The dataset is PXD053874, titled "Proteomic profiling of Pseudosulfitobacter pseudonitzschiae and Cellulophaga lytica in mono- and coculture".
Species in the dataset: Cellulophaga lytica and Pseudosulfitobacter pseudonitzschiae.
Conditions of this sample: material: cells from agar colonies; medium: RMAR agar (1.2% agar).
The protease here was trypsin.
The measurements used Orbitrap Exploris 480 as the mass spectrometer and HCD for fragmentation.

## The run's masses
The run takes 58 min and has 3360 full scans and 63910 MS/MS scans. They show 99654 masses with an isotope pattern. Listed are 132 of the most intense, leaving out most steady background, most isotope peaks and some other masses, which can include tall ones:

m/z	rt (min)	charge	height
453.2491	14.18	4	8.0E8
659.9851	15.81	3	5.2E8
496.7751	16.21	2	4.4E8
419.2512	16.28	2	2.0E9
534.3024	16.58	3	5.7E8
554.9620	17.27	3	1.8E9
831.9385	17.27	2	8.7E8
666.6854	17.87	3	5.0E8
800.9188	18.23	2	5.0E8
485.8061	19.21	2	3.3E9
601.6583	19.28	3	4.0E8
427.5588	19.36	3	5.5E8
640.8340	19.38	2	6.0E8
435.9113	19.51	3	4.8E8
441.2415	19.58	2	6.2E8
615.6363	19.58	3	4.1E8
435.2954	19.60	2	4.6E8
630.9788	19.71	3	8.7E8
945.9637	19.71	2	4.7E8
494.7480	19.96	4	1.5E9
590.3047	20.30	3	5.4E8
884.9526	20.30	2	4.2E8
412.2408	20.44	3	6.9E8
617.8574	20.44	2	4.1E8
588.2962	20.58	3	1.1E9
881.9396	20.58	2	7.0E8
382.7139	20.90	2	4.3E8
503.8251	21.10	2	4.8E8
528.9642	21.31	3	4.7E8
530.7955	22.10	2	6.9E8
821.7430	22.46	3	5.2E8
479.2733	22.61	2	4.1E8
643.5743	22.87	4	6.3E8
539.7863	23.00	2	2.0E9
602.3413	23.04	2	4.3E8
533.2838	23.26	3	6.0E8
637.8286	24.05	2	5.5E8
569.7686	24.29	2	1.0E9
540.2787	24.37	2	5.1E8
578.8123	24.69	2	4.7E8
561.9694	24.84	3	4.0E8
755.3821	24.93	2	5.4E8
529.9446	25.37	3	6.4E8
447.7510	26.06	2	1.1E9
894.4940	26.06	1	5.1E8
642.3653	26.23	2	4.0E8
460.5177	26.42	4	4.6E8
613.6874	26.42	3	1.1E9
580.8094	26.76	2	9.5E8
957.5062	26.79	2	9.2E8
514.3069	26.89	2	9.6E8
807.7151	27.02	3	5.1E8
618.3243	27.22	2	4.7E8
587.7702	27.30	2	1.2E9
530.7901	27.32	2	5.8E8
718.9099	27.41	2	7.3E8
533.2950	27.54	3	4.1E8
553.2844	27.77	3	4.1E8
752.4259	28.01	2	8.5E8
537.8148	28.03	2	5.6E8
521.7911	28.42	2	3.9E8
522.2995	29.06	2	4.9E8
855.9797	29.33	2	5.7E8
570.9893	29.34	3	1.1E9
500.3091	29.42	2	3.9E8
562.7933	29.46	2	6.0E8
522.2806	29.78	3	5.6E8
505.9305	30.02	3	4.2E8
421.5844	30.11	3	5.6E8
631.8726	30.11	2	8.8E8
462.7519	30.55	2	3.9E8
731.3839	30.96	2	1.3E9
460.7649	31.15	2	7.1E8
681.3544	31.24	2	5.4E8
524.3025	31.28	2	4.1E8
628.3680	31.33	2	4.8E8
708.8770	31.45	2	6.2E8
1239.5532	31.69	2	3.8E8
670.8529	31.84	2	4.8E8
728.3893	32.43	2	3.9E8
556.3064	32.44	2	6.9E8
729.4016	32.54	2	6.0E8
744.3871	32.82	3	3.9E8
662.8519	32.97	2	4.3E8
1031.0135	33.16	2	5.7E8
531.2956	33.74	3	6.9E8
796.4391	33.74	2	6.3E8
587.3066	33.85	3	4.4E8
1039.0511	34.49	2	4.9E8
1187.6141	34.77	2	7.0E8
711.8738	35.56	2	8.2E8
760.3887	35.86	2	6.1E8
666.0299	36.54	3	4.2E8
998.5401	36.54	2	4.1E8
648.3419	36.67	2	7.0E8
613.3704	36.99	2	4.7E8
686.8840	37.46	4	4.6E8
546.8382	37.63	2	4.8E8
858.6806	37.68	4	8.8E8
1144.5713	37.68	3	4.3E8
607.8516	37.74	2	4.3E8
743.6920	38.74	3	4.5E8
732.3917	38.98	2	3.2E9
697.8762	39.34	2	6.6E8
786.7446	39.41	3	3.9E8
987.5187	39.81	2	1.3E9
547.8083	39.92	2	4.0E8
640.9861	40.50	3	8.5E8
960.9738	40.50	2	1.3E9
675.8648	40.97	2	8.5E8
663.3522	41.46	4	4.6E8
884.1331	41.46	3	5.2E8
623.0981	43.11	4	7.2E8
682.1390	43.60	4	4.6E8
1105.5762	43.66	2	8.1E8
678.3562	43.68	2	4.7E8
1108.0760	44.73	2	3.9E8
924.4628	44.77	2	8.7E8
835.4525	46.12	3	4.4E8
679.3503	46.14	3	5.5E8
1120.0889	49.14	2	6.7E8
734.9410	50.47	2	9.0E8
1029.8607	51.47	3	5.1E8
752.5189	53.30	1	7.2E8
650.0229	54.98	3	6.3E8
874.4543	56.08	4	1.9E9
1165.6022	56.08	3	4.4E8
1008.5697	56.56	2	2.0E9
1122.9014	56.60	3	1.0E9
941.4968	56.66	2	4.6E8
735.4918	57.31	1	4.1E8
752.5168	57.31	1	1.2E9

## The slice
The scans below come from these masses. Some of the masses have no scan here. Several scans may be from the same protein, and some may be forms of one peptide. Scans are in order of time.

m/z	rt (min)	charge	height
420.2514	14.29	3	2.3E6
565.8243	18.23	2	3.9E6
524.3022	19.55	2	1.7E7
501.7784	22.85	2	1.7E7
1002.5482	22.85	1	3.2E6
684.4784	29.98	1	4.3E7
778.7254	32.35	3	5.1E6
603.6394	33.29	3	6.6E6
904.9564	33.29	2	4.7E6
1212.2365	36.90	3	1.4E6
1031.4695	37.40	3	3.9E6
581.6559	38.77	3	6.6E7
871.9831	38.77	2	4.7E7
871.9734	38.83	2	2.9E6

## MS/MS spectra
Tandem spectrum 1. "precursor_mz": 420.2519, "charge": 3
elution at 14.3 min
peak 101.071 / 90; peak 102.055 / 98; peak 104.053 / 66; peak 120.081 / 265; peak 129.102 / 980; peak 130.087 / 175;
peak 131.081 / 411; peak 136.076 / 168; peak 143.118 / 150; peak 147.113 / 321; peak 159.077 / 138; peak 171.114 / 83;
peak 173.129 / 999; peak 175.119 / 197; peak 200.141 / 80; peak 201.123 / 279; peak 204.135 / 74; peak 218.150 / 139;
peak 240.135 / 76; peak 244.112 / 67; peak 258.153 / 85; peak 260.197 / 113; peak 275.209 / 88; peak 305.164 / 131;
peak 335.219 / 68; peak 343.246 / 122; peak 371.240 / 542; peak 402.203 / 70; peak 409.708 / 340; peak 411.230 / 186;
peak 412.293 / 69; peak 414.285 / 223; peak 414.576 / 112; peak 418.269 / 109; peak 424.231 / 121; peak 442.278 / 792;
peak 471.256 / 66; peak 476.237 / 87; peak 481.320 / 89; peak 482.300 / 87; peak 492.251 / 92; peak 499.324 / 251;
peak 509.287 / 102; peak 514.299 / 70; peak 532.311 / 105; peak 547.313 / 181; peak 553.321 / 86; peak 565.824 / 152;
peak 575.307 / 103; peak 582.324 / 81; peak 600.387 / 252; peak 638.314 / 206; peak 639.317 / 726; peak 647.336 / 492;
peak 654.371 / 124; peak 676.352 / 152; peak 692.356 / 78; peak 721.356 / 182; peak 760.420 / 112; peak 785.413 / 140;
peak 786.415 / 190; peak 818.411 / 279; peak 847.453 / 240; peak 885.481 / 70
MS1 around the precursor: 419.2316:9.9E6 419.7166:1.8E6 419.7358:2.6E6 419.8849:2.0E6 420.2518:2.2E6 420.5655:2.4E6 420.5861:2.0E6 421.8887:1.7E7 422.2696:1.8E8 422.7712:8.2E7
Matched peaks: imm. Q = 101.071; imm. E = 102.055; y1-H2O+ = 129.102; y1-NH3+ = 130.087; y1+ = 147.113; y2+ = 275.209; b4+ = 412.293; parent-NH3+++ = 414.576; y7++ = 424.231; b5-NH3+ = 482.300; b5+ = 499.324; y9++ = 509.287; y4-H2O+ = 514.299; y4+ = 532.311; y10++ = 565.824; y5+ = 647.336; y6+ = 760.420; y7+ = 847.453
Top candidate: KLGISIDEQKK, probability 0.99
Source protein: FeS assembly protein SufB (Celly_1513, F0R9K5)

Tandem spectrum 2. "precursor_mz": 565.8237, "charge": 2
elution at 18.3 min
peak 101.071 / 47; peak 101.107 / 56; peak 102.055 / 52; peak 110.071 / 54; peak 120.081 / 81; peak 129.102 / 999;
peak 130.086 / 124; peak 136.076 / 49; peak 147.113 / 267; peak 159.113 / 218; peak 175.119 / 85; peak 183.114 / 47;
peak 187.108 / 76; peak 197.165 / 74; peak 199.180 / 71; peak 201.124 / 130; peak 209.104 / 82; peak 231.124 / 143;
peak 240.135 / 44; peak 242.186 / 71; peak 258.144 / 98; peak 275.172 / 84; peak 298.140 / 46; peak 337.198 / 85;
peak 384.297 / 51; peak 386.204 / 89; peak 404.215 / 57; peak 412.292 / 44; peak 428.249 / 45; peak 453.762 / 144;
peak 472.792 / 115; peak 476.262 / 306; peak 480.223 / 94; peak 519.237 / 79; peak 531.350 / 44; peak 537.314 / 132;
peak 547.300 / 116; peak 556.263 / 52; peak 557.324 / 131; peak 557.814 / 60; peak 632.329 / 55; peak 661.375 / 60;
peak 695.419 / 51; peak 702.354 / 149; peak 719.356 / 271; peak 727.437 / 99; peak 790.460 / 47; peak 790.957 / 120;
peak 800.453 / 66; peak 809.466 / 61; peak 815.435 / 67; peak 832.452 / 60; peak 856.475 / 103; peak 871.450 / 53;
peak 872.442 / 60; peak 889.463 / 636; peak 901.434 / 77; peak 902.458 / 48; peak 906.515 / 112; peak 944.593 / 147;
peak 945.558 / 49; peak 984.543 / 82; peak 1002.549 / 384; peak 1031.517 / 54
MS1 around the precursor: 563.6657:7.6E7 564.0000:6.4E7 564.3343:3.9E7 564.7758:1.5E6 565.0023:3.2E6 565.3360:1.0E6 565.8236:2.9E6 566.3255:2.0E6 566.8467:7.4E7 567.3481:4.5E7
Compared with scan 1, this peptide measures about 128.10 Da lighter. Shared peaks include scan 1's b4+ and y1+. Shifted by that mass: that scan's y4+ to 404.215 (y3+ here), y5+ to 519.237 (y4+ here), y6+ to 632.329 (y5+ here), y7+ to 719.356 (y6+ here).
Matched peaks: imm. Q = 101.071; a1+ = 101.107; imm. E = 102.055; y1-H2O+ = 129.102; y1-NH3+ = 130.086; y1+ = 147.113; b2+ = 242.186; y2-NH3+ = 258.144; y2+ = 275.172; a4+ = 384.297; y3-H2O+ = 386.204; y3+ = 404.215; b4+ = 412.292; y4+ = 519.237; y5+ = 632.329; y6+ = 719.356; b7+ = 727.437; y7+ = 832.452; b8+ = 856.475; y8-H2O+ = 871.450; y8-NH3+ = 872.442; y8+ = 889.463; b9+ = 984.543; y9+ = 1002.549
Top candidate: KLGISIDEQK, probability 0.99
Source protein: FeS assembly protein SufB (Celly_1513, F0R9K5)

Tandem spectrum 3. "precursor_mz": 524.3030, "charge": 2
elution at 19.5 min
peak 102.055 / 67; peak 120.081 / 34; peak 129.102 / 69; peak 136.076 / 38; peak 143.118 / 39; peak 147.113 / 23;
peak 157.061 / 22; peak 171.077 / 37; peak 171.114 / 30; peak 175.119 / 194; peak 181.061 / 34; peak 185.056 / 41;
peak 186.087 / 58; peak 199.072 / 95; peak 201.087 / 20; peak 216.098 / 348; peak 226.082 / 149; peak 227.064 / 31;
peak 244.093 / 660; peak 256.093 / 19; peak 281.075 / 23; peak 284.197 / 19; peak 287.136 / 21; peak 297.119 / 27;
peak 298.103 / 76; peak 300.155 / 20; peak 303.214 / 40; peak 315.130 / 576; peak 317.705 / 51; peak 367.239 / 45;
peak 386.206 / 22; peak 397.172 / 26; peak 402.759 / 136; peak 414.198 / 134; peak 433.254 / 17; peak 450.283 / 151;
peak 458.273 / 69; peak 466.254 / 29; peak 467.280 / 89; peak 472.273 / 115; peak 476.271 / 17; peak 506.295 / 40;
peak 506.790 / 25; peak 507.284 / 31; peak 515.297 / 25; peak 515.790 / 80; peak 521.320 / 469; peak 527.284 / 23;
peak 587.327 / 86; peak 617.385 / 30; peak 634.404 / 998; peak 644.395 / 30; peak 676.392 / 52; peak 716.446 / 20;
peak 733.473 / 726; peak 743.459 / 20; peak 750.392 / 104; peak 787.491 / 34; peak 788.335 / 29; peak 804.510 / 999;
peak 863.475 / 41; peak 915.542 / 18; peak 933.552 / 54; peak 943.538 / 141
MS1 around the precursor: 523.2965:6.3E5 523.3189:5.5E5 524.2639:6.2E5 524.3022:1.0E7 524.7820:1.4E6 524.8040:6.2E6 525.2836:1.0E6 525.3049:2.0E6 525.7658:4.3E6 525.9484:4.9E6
Matched peaks: imm. E = 102.055; imm. F = 120.081; AV-CO internal = 143.118; AV internal = 171.114; y1+ = 175.119; EA internal = 201.087; a2+ = 216.098; b2-H2O+ = 226.082; b2-NH3+ = 227.064; b2+ = 244.093; AVL internal = 284.197; a3+ = 287.136; b3-H2O+ = 297.119; b3-NH3+ = 298.103; EAV internal = 300.155; y2+ = 303.214; b3+ = 315.130; y5++ = 317.705; y6++ = 367.239; a4+ = 386.206; b4-NH3+ = 397.172; y7++ = 402.759; b4+ = 414.198; y3-NH3+ = 433.254; y3+ = 450.283; y8-H2O++ = 458.273; y8++ = 467.280; parent-H2O++ = 515.297; parent-NH3++ = 515.790; y4+ = 521.320; b5+ = 527.284; y5+ = 634.404; y6-NH3+ = 716.446; y6+ = 733.473; y7+ = 804.510; y8-H2O+ = 915.542; y8+ = 933.552
Top candidate: NEAVLAFKR, probability 0.99
Source protein: Alpha amylase catalytic region (Celly_2422, F0RHH3)

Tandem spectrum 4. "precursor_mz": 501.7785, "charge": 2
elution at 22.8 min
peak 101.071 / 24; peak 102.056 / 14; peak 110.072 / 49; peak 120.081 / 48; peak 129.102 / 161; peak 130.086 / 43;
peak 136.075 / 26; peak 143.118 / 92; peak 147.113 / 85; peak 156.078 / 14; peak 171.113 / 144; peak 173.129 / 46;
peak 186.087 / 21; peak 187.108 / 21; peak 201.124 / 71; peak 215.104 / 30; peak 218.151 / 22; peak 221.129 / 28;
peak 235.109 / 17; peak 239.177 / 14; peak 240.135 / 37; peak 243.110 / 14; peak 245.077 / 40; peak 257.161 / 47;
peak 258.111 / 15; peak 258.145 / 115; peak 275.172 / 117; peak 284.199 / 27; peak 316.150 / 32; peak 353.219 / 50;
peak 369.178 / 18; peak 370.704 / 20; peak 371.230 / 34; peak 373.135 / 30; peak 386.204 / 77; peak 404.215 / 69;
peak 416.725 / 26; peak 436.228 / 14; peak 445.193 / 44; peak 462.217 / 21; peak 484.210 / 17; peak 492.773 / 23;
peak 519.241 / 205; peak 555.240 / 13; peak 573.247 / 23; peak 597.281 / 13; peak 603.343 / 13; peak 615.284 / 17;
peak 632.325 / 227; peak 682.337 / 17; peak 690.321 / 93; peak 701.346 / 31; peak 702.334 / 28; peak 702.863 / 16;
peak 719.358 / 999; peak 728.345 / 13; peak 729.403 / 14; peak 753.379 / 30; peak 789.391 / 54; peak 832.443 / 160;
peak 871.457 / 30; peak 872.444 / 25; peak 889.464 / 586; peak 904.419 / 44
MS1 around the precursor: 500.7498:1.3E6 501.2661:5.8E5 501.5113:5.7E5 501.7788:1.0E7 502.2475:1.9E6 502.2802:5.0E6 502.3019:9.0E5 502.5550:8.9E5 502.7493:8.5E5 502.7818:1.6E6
Against scan 2, the neutral mass is about 128.09 Da lighter. The peaks in common include scan 2's y1+, y2+, y3+, y4+, y5+, y6+, y7+ and y8+. Shifted by that mass: that scan's b4+ to 284.199 (b3+ here).
Matched peaks: imm. Q = 101.071; imm. E = 102.056; y1-H2O+ = 129.102; y1-NH3+ = 130.086; a2+ = 143.118; y1+ = 147.113; b2+ = 171.113; IS-CO internal = 173.129; IS internal = 201.124; DE internal = 245.077; y2-H2O+ = 257.161; EQ internal = 258.111; y2-NH3+ = 258.145; y2+ = 275.172; b3+ = 284.199; SID internal = 316.150; b4-H2O+ = 353.219; b4+ = 371.230; DEQ internal = 373.135; y3-H2O+ = 386.204; y3+ = 404.215; y7++ = 416.725; y8-H2O++ = 436.228; SIDE internal = 445.193; parent-H2O++ = 492.773; y4+ = 519.241; y5+ = 632.325; y6-H2O+ = 701.346; y6-NH3+ = 702.334; y6+ = 719.358; y7+ = 832.443; y8-H2O+ = 871.457; y8-NH3+ = 872.444; y8+ = 889.464
Top candidate: LGISIDEQK, probability 0.99
Source protein: FeS assembly protein SufB (Celly_1513, F0R9K5)

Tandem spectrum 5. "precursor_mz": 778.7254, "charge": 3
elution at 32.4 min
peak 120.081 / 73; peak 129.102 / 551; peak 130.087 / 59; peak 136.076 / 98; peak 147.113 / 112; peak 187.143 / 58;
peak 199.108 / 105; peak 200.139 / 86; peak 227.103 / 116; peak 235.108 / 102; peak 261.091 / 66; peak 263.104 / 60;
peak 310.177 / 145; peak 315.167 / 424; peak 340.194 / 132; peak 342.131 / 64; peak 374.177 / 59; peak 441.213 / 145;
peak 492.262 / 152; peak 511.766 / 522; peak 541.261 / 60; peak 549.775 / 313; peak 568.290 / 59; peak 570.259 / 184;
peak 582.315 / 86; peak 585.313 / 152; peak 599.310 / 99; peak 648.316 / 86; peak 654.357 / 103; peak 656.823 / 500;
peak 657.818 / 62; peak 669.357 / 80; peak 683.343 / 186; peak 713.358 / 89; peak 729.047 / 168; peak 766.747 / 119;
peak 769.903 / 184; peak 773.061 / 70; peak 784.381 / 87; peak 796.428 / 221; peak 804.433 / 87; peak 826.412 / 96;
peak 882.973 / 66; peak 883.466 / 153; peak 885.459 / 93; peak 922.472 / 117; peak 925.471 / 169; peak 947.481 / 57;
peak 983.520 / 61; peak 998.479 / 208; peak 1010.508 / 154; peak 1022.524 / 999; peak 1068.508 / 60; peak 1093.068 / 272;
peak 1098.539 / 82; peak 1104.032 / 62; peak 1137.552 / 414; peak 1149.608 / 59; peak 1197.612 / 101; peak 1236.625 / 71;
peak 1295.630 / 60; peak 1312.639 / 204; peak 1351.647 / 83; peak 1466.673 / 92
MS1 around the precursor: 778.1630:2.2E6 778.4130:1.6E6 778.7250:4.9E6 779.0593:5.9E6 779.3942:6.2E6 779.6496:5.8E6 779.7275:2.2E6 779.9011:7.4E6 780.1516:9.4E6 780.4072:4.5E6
Matched peaks: y1-H2O+ = 129.102; y1-NH3+ = 130.087; imm. Y = 136.076; y1+ = 147.113; PE-CO internal = 199.108; b2+ = 200.139; PE internal = 227.103; EM internal = 261.091; y2+ = 310.177; b3+ = 315.167; DPE internal = 342.131; LEM internal = 374.177; y3+ = 441.213; b9++ = 492.262; y8++ = 511.766; b10-NH3++ = 541.261; b10++ = 549.775; y4+ = 570.259; PELLE internal = 582.315; b11++ = 599.310; b12-NH3++ = 648.316; b6+ = 654.357; b12++ = 656.823; PNKTLD internal = 669.357; y5+ = 683.343; PELLEM internal = 713.358; y6+ = 796.428; b15++ = 826.412; y7+ = 925.471; b17++ = 947.481; b9+ = 983.520; y17++ = 1010.508; y8+ = 1022.524; b10+ = 1098.539; y9+ = 1137.552; b11+ = 1197.612; y10+ = 1236.625; b12+ = 1312.639; y11+ = 1351.647; y12+ = 1466.673
Top candidate: KADPNKTLDDVDPELLEMYK, probability 0.99
Source protein: FeS assembly protein SufB (Celly_1513, F0R9K5)

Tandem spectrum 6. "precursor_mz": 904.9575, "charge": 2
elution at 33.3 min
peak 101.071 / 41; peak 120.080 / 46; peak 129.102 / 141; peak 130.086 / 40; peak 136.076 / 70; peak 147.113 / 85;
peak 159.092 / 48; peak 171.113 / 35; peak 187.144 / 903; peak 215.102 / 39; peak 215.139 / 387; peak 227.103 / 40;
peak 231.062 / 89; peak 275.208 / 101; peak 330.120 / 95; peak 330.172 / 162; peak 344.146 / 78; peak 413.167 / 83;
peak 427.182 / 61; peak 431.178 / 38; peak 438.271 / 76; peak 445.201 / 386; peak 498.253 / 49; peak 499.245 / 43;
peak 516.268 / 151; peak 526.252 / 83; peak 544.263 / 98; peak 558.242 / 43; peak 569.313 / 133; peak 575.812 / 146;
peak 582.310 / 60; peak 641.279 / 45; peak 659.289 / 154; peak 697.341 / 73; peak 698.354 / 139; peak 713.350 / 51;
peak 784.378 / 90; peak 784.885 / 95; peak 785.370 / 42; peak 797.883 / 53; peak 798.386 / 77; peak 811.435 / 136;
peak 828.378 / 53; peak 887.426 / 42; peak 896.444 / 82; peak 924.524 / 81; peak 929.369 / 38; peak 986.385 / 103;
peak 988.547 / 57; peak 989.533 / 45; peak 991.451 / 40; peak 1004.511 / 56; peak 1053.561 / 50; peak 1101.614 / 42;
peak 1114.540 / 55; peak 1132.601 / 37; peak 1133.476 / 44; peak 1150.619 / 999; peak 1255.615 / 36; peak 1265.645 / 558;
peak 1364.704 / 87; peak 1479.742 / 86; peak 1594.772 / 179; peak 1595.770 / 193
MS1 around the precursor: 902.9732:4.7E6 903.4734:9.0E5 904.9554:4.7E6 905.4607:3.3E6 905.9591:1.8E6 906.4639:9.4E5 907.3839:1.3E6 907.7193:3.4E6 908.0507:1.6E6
Matched peaks: y1-H2O+ = 129.102; y1-NH3+ = 130.086; imm. Y = 136.076; y1+ = 147.113; a2+ = 187.144; DV internal = 215.102; b2+ = 215.139; PE internal = 227.103; DD internal = 231.062; y2+ = 275.208; LDD internal = 344.146; b4-H2O+ = 427.182; y3+ = 438.271; a5+ = 516.268; b5-H2O+ = 526.252; b5+ = 544.263; y4+ = 569.313; y9++ = 575.812; PELLE internal = 582.310; b6-H2O+ = 641.279; b6+ = 659.289; y5+ = 698.354; PELLEM internal = 713.350; y13++ = 797.883; y13++ isotope = 798.386; y6+ = 811.435; parent-NH3++ = 896.444; y7+ = 924.524; y8+ = 1053.561; y9-H2O+ = 1132.601; y9+ = 1150.619; y10+ = 1265.645; y11+ = 1364.704; y12+ = 1479.742; y13+ = 1594.772; y13+ isotope = 1595.770
Top candidate: TLDDVDPELLEMYKK, probability 0.99
Source protein: FeS assembly protein SufB (Celly_1513, F0R9K5)

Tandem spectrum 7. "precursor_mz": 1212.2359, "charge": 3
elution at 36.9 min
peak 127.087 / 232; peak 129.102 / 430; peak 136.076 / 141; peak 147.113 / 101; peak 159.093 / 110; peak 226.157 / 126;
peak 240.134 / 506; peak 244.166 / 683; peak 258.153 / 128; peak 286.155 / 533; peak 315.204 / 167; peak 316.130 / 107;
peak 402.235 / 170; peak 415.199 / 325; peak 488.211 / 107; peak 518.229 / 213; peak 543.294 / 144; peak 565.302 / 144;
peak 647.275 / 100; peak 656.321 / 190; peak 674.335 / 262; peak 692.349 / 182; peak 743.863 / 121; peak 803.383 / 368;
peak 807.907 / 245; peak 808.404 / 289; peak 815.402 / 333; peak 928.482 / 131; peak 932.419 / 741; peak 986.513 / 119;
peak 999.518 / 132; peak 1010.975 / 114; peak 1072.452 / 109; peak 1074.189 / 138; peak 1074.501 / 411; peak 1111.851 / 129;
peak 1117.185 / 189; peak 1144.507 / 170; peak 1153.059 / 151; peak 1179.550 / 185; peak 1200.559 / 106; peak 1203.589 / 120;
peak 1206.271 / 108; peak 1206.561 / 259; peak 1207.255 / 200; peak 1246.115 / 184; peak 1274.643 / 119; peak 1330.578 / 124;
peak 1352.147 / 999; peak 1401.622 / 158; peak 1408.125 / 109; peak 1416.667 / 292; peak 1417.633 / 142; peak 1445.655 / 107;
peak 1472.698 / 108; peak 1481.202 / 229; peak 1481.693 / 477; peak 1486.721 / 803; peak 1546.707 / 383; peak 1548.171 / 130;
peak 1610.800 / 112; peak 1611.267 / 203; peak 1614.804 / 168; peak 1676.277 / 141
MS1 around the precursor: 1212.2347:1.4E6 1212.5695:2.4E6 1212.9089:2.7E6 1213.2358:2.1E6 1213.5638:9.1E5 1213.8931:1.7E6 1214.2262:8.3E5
Matched peaks: y1-H2O+ = 129.102; imm. Y = 136.076; y1+ = 147.113; imm. W = 159.093; y2-H2O+ = 226.157; y2+ = 244.166; b2+ = 286.155; y3+ = 315.204; WE internal = 316.130; y4+ = 402.235; b3+ = 415.199; EKME internal = 518.229; b4+ = 543.294; y5+ = 565.302; b5-H2O+ = 656.321; b5+ = 674.335; y13++ = 743.863; b6+ = 803.383; y14++ = 807.907; y14++ isotope = 808.404; y7+ = 815.402; y8+ = 928.482; b7+ = 932.419; y9+ = 999.518; y17++ = 1010.975; y28+++ = 1117.185; b9+ = 1144.507; y20++ = 1153.059; parent-NH3+++ = 1206.561; y21++ = 1246.115; y11+ = 1274.643; b10+ = 1330.578; y23++ = 1352.147; b11+ = 1401.622; y24++ = 1416.667; b24-NH3++ = 1445.655; y25-NH3++ = 1472.698; y25++ = 1481.202; y25++ isotope = 1481.693; y13+ = 1486.721; y26++ = 1546.707; y14+ = 1614.804
Top candidate: VWEKMEEPDWANVNYEKPDFQAISYYSAPK, probability 0.99
Source protein: FeS assembly protein SufB (Celly_1513, F0R9K5)

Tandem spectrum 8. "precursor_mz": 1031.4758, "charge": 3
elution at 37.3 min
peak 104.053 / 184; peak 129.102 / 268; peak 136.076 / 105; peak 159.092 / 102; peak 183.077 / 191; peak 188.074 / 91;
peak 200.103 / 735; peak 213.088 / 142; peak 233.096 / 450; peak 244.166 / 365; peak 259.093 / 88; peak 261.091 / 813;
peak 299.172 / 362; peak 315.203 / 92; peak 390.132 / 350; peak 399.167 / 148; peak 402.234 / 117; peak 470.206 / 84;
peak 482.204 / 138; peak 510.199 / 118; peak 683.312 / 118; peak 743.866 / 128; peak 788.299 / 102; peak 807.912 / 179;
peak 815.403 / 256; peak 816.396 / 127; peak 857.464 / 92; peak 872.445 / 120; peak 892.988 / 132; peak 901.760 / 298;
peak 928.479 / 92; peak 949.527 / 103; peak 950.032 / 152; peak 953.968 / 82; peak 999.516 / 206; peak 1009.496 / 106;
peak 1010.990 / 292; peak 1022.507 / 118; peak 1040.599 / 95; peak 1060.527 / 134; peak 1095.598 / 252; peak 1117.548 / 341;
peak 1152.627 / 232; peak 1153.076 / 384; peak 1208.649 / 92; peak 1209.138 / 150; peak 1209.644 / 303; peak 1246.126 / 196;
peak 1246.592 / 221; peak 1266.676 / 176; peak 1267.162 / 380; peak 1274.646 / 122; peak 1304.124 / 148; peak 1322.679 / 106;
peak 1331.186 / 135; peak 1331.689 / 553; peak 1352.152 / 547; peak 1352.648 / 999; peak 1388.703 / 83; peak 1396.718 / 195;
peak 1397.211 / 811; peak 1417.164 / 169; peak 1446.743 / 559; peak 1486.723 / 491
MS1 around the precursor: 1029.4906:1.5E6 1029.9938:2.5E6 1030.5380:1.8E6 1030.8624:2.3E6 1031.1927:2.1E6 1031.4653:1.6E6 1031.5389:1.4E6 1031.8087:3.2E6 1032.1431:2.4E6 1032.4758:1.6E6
Against scan 7, the neutral mass is about 542.28 Da lighter. The peaks in common include scan 7's y9+, y11+, y13+, y13++, y14++, y17++, y20++ and y23++. Shifted by that mass: that scan's b7+ to 390.132 (b3+ here), b10+ to 788.299 (b6+ here).
Matched peaks: imm. M = 104.053; y1-H2O+ = 129.102; imm. Y = 136.076; imm. W = 159.092; a2+ = 233.096; y2+ = 244.166; b2+ = 261.091; y3+ = 315.203; b3+ = 390.132; PDW internal = 399.167; y4+ = 402.234; PDWA internal = 470.206; y13++ = 743.866; b6+ = 788.299; y14++ = 807.912; y7+ = 815.403; y15++ = 872.445; y23+++ = 901.760; y8+ = 928.479; y16++ = 953.968; y9+ = 999.516; y17++ = 1010.990; y18++ = 1060.527; y19++ = 1117.548; y20++ = 1153.076; y11+ = 1274.646; y23++ = 1352.152; y23++ isotope = 1352.648; y13+ = 1486.723
Top candidate: MEEPDWANVNYEKPDFQAISYYSAPK, probability 0.99
Source protein: FeS assembly protein SufB (Celly_1513, F0R9K5)

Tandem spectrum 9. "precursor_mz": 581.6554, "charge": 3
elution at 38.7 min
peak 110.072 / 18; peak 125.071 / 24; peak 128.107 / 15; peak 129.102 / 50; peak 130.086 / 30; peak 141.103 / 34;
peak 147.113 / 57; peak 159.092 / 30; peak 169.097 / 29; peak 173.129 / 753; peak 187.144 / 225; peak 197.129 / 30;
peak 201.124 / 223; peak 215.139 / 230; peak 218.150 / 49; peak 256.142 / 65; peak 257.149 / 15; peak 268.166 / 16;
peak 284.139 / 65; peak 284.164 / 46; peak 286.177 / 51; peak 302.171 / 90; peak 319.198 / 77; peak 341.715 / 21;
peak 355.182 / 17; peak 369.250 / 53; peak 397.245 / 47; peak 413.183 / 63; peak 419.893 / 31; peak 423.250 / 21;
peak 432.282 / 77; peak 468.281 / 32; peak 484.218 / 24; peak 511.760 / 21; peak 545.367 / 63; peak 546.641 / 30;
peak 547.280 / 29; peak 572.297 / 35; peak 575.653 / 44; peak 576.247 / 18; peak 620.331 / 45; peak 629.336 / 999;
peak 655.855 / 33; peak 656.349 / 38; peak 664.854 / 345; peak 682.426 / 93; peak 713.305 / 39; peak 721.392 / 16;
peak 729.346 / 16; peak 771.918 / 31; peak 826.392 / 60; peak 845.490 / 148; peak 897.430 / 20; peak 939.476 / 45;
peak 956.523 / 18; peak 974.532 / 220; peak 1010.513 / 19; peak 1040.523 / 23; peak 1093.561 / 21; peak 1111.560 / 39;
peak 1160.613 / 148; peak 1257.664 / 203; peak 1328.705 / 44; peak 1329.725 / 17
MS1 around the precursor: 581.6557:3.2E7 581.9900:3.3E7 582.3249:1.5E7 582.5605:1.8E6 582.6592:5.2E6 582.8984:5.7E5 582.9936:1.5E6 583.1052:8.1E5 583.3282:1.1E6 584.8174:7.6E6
Matched peaks: imm. H = 110.072; y1-H2O+ = 129.102; y1-NH3+ = 130.086; AP-CO internal = 141.103; y1+ = 147.113; imm. W = 159.092; AP internal = 169.097; a2+ = 173.129; LT-CO internal = 187.144; LT-H2O internal = 197.129; b2+ = 201.124; LT internal = 215.139; y2+ = 218.150; PW-CO internal = 256.142; TLA-H2O internal = 268.166; PW internal = 284.139; b3-H2O+ = 284.164; TLA internal = 286.177; b3+ = 302.171; y3+ = 319.198; y6++ = 341.715; b4-H2O+ = 397.245; PWE internal = 413.183; y7++ = 423.250; y4+ = 432.282; b5-H2O+ = 468.281; APWE internal = 484.218; y5+ = 545.367; y9-NH3++ = 572.297; parent-H2O+++ = 575.653; PWEY internal = 576.247; y10-H2O++ = 620.331; y10++ = 629.336; y11-H2O++ = 655.855; y11++ = 664.854; y6+ = 682.426; PWEYH internal = 713.305; y12++ = 721.392; y13++ = 771.918; PWEYHI internal = 826.392; y7+ = 845.490; y8-H2O+ = 956.523; y8+ = 974.532; y9+ = 1160.613; y10+ = 1257.664; y11+ = 1328.705
Top candidate: SLTLAPWEYHILTAK, probability 0.99
Source protein: Alpha amylase catalytic region (Celly_2422, F0RHH3)

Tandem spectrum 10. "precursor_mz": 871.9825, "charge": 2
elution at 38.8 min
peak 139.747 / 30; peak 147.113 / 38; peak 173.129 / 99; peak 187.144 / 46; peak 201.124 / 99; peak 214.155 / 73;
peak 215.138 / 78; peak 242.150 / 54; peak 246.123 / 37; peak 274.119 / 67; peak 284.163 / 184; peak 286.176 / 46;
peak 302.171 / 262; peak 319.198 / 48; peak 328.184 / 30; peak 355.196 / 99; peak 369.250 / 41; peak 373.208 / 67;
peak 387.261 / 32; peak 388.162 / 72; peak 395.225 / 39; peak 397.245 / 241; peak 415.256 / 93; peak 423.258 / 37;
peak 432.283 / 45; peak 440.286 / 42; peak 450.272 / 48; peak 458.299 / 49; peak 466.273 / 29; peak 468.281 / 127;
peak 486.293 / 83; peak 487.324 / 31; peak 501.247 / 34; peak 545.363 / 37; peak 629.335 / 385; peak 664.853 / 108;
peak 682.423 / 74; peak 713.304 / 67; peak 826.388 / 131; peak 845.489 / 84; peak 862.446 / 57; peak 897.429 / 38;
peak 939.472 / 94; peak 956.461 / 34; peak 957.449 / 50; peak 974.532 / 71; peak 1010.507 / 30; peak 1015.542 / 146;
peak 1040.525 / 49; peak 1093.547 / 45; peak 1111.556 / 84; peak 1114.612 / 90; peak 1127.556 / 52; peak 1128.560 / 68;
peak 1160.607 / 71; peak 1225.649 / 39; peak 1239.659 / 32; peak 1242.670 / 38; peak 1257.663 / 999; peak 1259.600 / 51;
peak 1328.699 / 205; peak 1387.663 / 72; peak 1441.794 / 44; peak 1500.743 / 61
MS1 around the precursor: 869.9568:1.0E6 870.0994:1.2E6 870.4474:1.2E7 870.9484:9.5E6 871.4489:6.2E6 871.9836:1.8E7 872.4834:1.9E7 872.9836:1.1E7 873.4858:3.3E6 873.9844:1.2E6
Same neutral mass as scan 9, at another charge and at about the same time. The peaks in common include that scan's y6+, y7+, y8+, y9+, y10+, y10++, y11+ and y11++.
Matched peaks: y1+ = 147.113; a2+ = 173.129; LT-CO internal = 187.144; b2+ = 201.124; LT internal = 215.138; b3-H2O+ = 284.163; TLA internal = 286.176; b3+ = 302.171; y3+ = 319.198; a4+ = 387.261; b4-H2O+ = 397.245; b4+ = 415.256; y4+ = 432.283; a5+ = 458.299; b5-H2O+ = 468.281; b5+ = 486.293; y5+ = 545.363; y10++ = 629.335; y11++ = 664.853; y6+ = 682.423; PWEYH internal = 713.304; PWEYHI internal = 826.388; y7+ = 845.489; y8+ = 974.532; y9+ = 1160.607; y10-H2O+ = 1239.659; y10+ = 1257.663; y11+ = 1328.699; y12+ = 1441.794
Top candidate: SLTLAPWEYHILTAK, probability 0.99
Source protein: Alpha amylase catalytic region (Celly_2422, F0RHH3)

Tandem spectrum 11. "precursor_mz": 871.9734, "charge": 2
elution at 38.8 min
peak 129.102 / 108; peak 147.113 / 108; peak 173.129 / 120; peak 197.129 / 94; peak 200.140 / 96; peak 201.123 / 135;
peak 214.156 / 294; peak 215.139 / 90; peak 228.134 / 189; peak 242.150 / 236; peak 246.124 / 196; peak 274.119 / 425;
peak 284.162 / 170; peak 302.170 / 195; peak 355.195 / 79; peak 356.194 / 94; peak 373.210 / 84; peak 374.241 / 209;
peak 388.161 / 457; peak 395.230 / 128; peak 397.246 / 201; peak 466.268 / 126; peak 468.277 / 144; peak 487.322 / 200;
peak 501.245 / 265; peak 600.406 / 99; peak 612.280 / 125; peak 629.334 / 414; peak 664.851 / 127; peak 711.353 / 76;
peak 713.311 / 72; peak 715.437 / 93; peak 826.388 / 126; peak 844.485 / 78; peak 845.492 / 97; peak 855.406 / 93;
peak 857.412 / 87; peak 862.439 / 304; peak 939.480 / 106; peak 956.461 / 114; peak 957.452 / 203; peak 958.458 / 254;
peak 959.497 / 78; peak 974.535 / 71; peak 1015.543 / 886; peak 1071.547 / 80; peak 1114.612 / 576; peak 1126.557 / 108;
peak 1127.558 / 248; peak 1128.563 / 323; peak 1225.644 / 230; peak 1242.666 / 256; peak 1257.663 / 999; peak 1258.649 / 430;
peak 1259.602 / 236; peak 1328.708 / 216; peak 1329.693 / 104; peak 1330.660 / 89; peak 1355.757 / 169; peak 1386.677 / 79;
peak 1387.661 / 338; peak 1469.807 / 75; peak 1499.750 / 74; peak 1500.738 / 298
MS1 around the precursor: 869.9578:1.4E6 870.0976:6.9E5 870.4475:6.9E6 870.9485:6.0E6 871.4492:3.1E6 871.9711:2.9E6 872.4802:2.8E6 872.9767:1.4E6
Same neutral mass as scan 9, at another charge and at about the same time. Shared peaks include that scan's b3+, y1+, y7+, y8+, y10+, y10++, y11+ and y11++.
Matched peaks: y1-H2O+ = 129.102; y1+ = 147.113; a2+ = 173.129; y2-H2O+ = 200.140; b2+ = 201.123; b3-H2O+ = 284.162; b3+ = 302.170; b4-H2O+ = 397.246; b5-H2O+ = 468.277; y10++ = 629.334; y11++ = 664.851; PWEYHI internal = 826.388; y7+ = 845.492; y8+ = 974.535; y10+ = 1257.663; y11+ = 1328.708
Top candidate: SLTLAPWEYHILTAK, probability 0.90
Source protein: Alpha amylase catalytic region (Celly_2422, F0RHH3)

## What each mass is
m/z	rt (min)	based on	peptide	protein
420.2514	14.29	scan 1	KLGISIDEQKK	FeS assembly protein SufB (F0R9K5)
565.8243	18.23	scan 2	KLGISIDEQK	FeS assembly protein SufB (F0R9K5)
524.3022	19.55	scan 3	NEAVLAFKR	Alpha amylase catalytic region (F0RHH3)
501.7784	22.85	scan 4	LGISIDEQK	FeS assembly protein SufB (F0R9K5)
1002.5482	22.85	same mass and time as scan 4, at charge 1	LGISIDEQK	FeS assembly protein SufB (F0R9K5)
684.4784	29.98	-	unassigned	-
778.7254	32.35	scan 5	KADPNKTLDDVDPELLEMYK	FeS assembly protein SufB (F0R9K5)
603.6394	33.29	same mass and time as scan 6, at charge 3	TLDDVDPELLEMYKK	FeS assembly protein SufB (F0R9K5)
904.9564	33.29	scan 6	TLDDVDPELLEMYKK	FeS assembly protein SufB (F0R9K5)
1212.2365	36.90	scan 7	VWEKMEEPDWANVNYEKPDFQAISYYSAPK	FeS assembly protein SufB (F0R9K5)
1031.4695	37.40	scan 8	MEEPDWANVNYEKPDFQAISYYSAPK	FeS assembly protein SufB (F0R9K5)
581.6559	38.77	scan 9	SLTLAPWEYHILTAK	Alpha amylase catalytic region (F0RHH3)
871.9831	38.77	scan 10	SLTLAPWEYHILTAK	Alpha amylase catalytic region (F0RHH3)
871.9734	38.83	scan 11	SLTLAPWEYHILTAK	Alpha amylase catalytic region (F0RHH3)

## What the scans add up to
- Scans 1, 2, 4, 5, 6, 7 and 8: 7 peptides of FeS assembly protein SufB (Celly_1513, F0R9K5). These scans cover residues 62-122 of its 481 residues.
- Scans 3, 9, 10 and 11: 2 peptides of Alpha amylase catalytic region (Celly_2422, F0RHH3). These scans cover residues 411-419 and 463-477 of its 477 residues.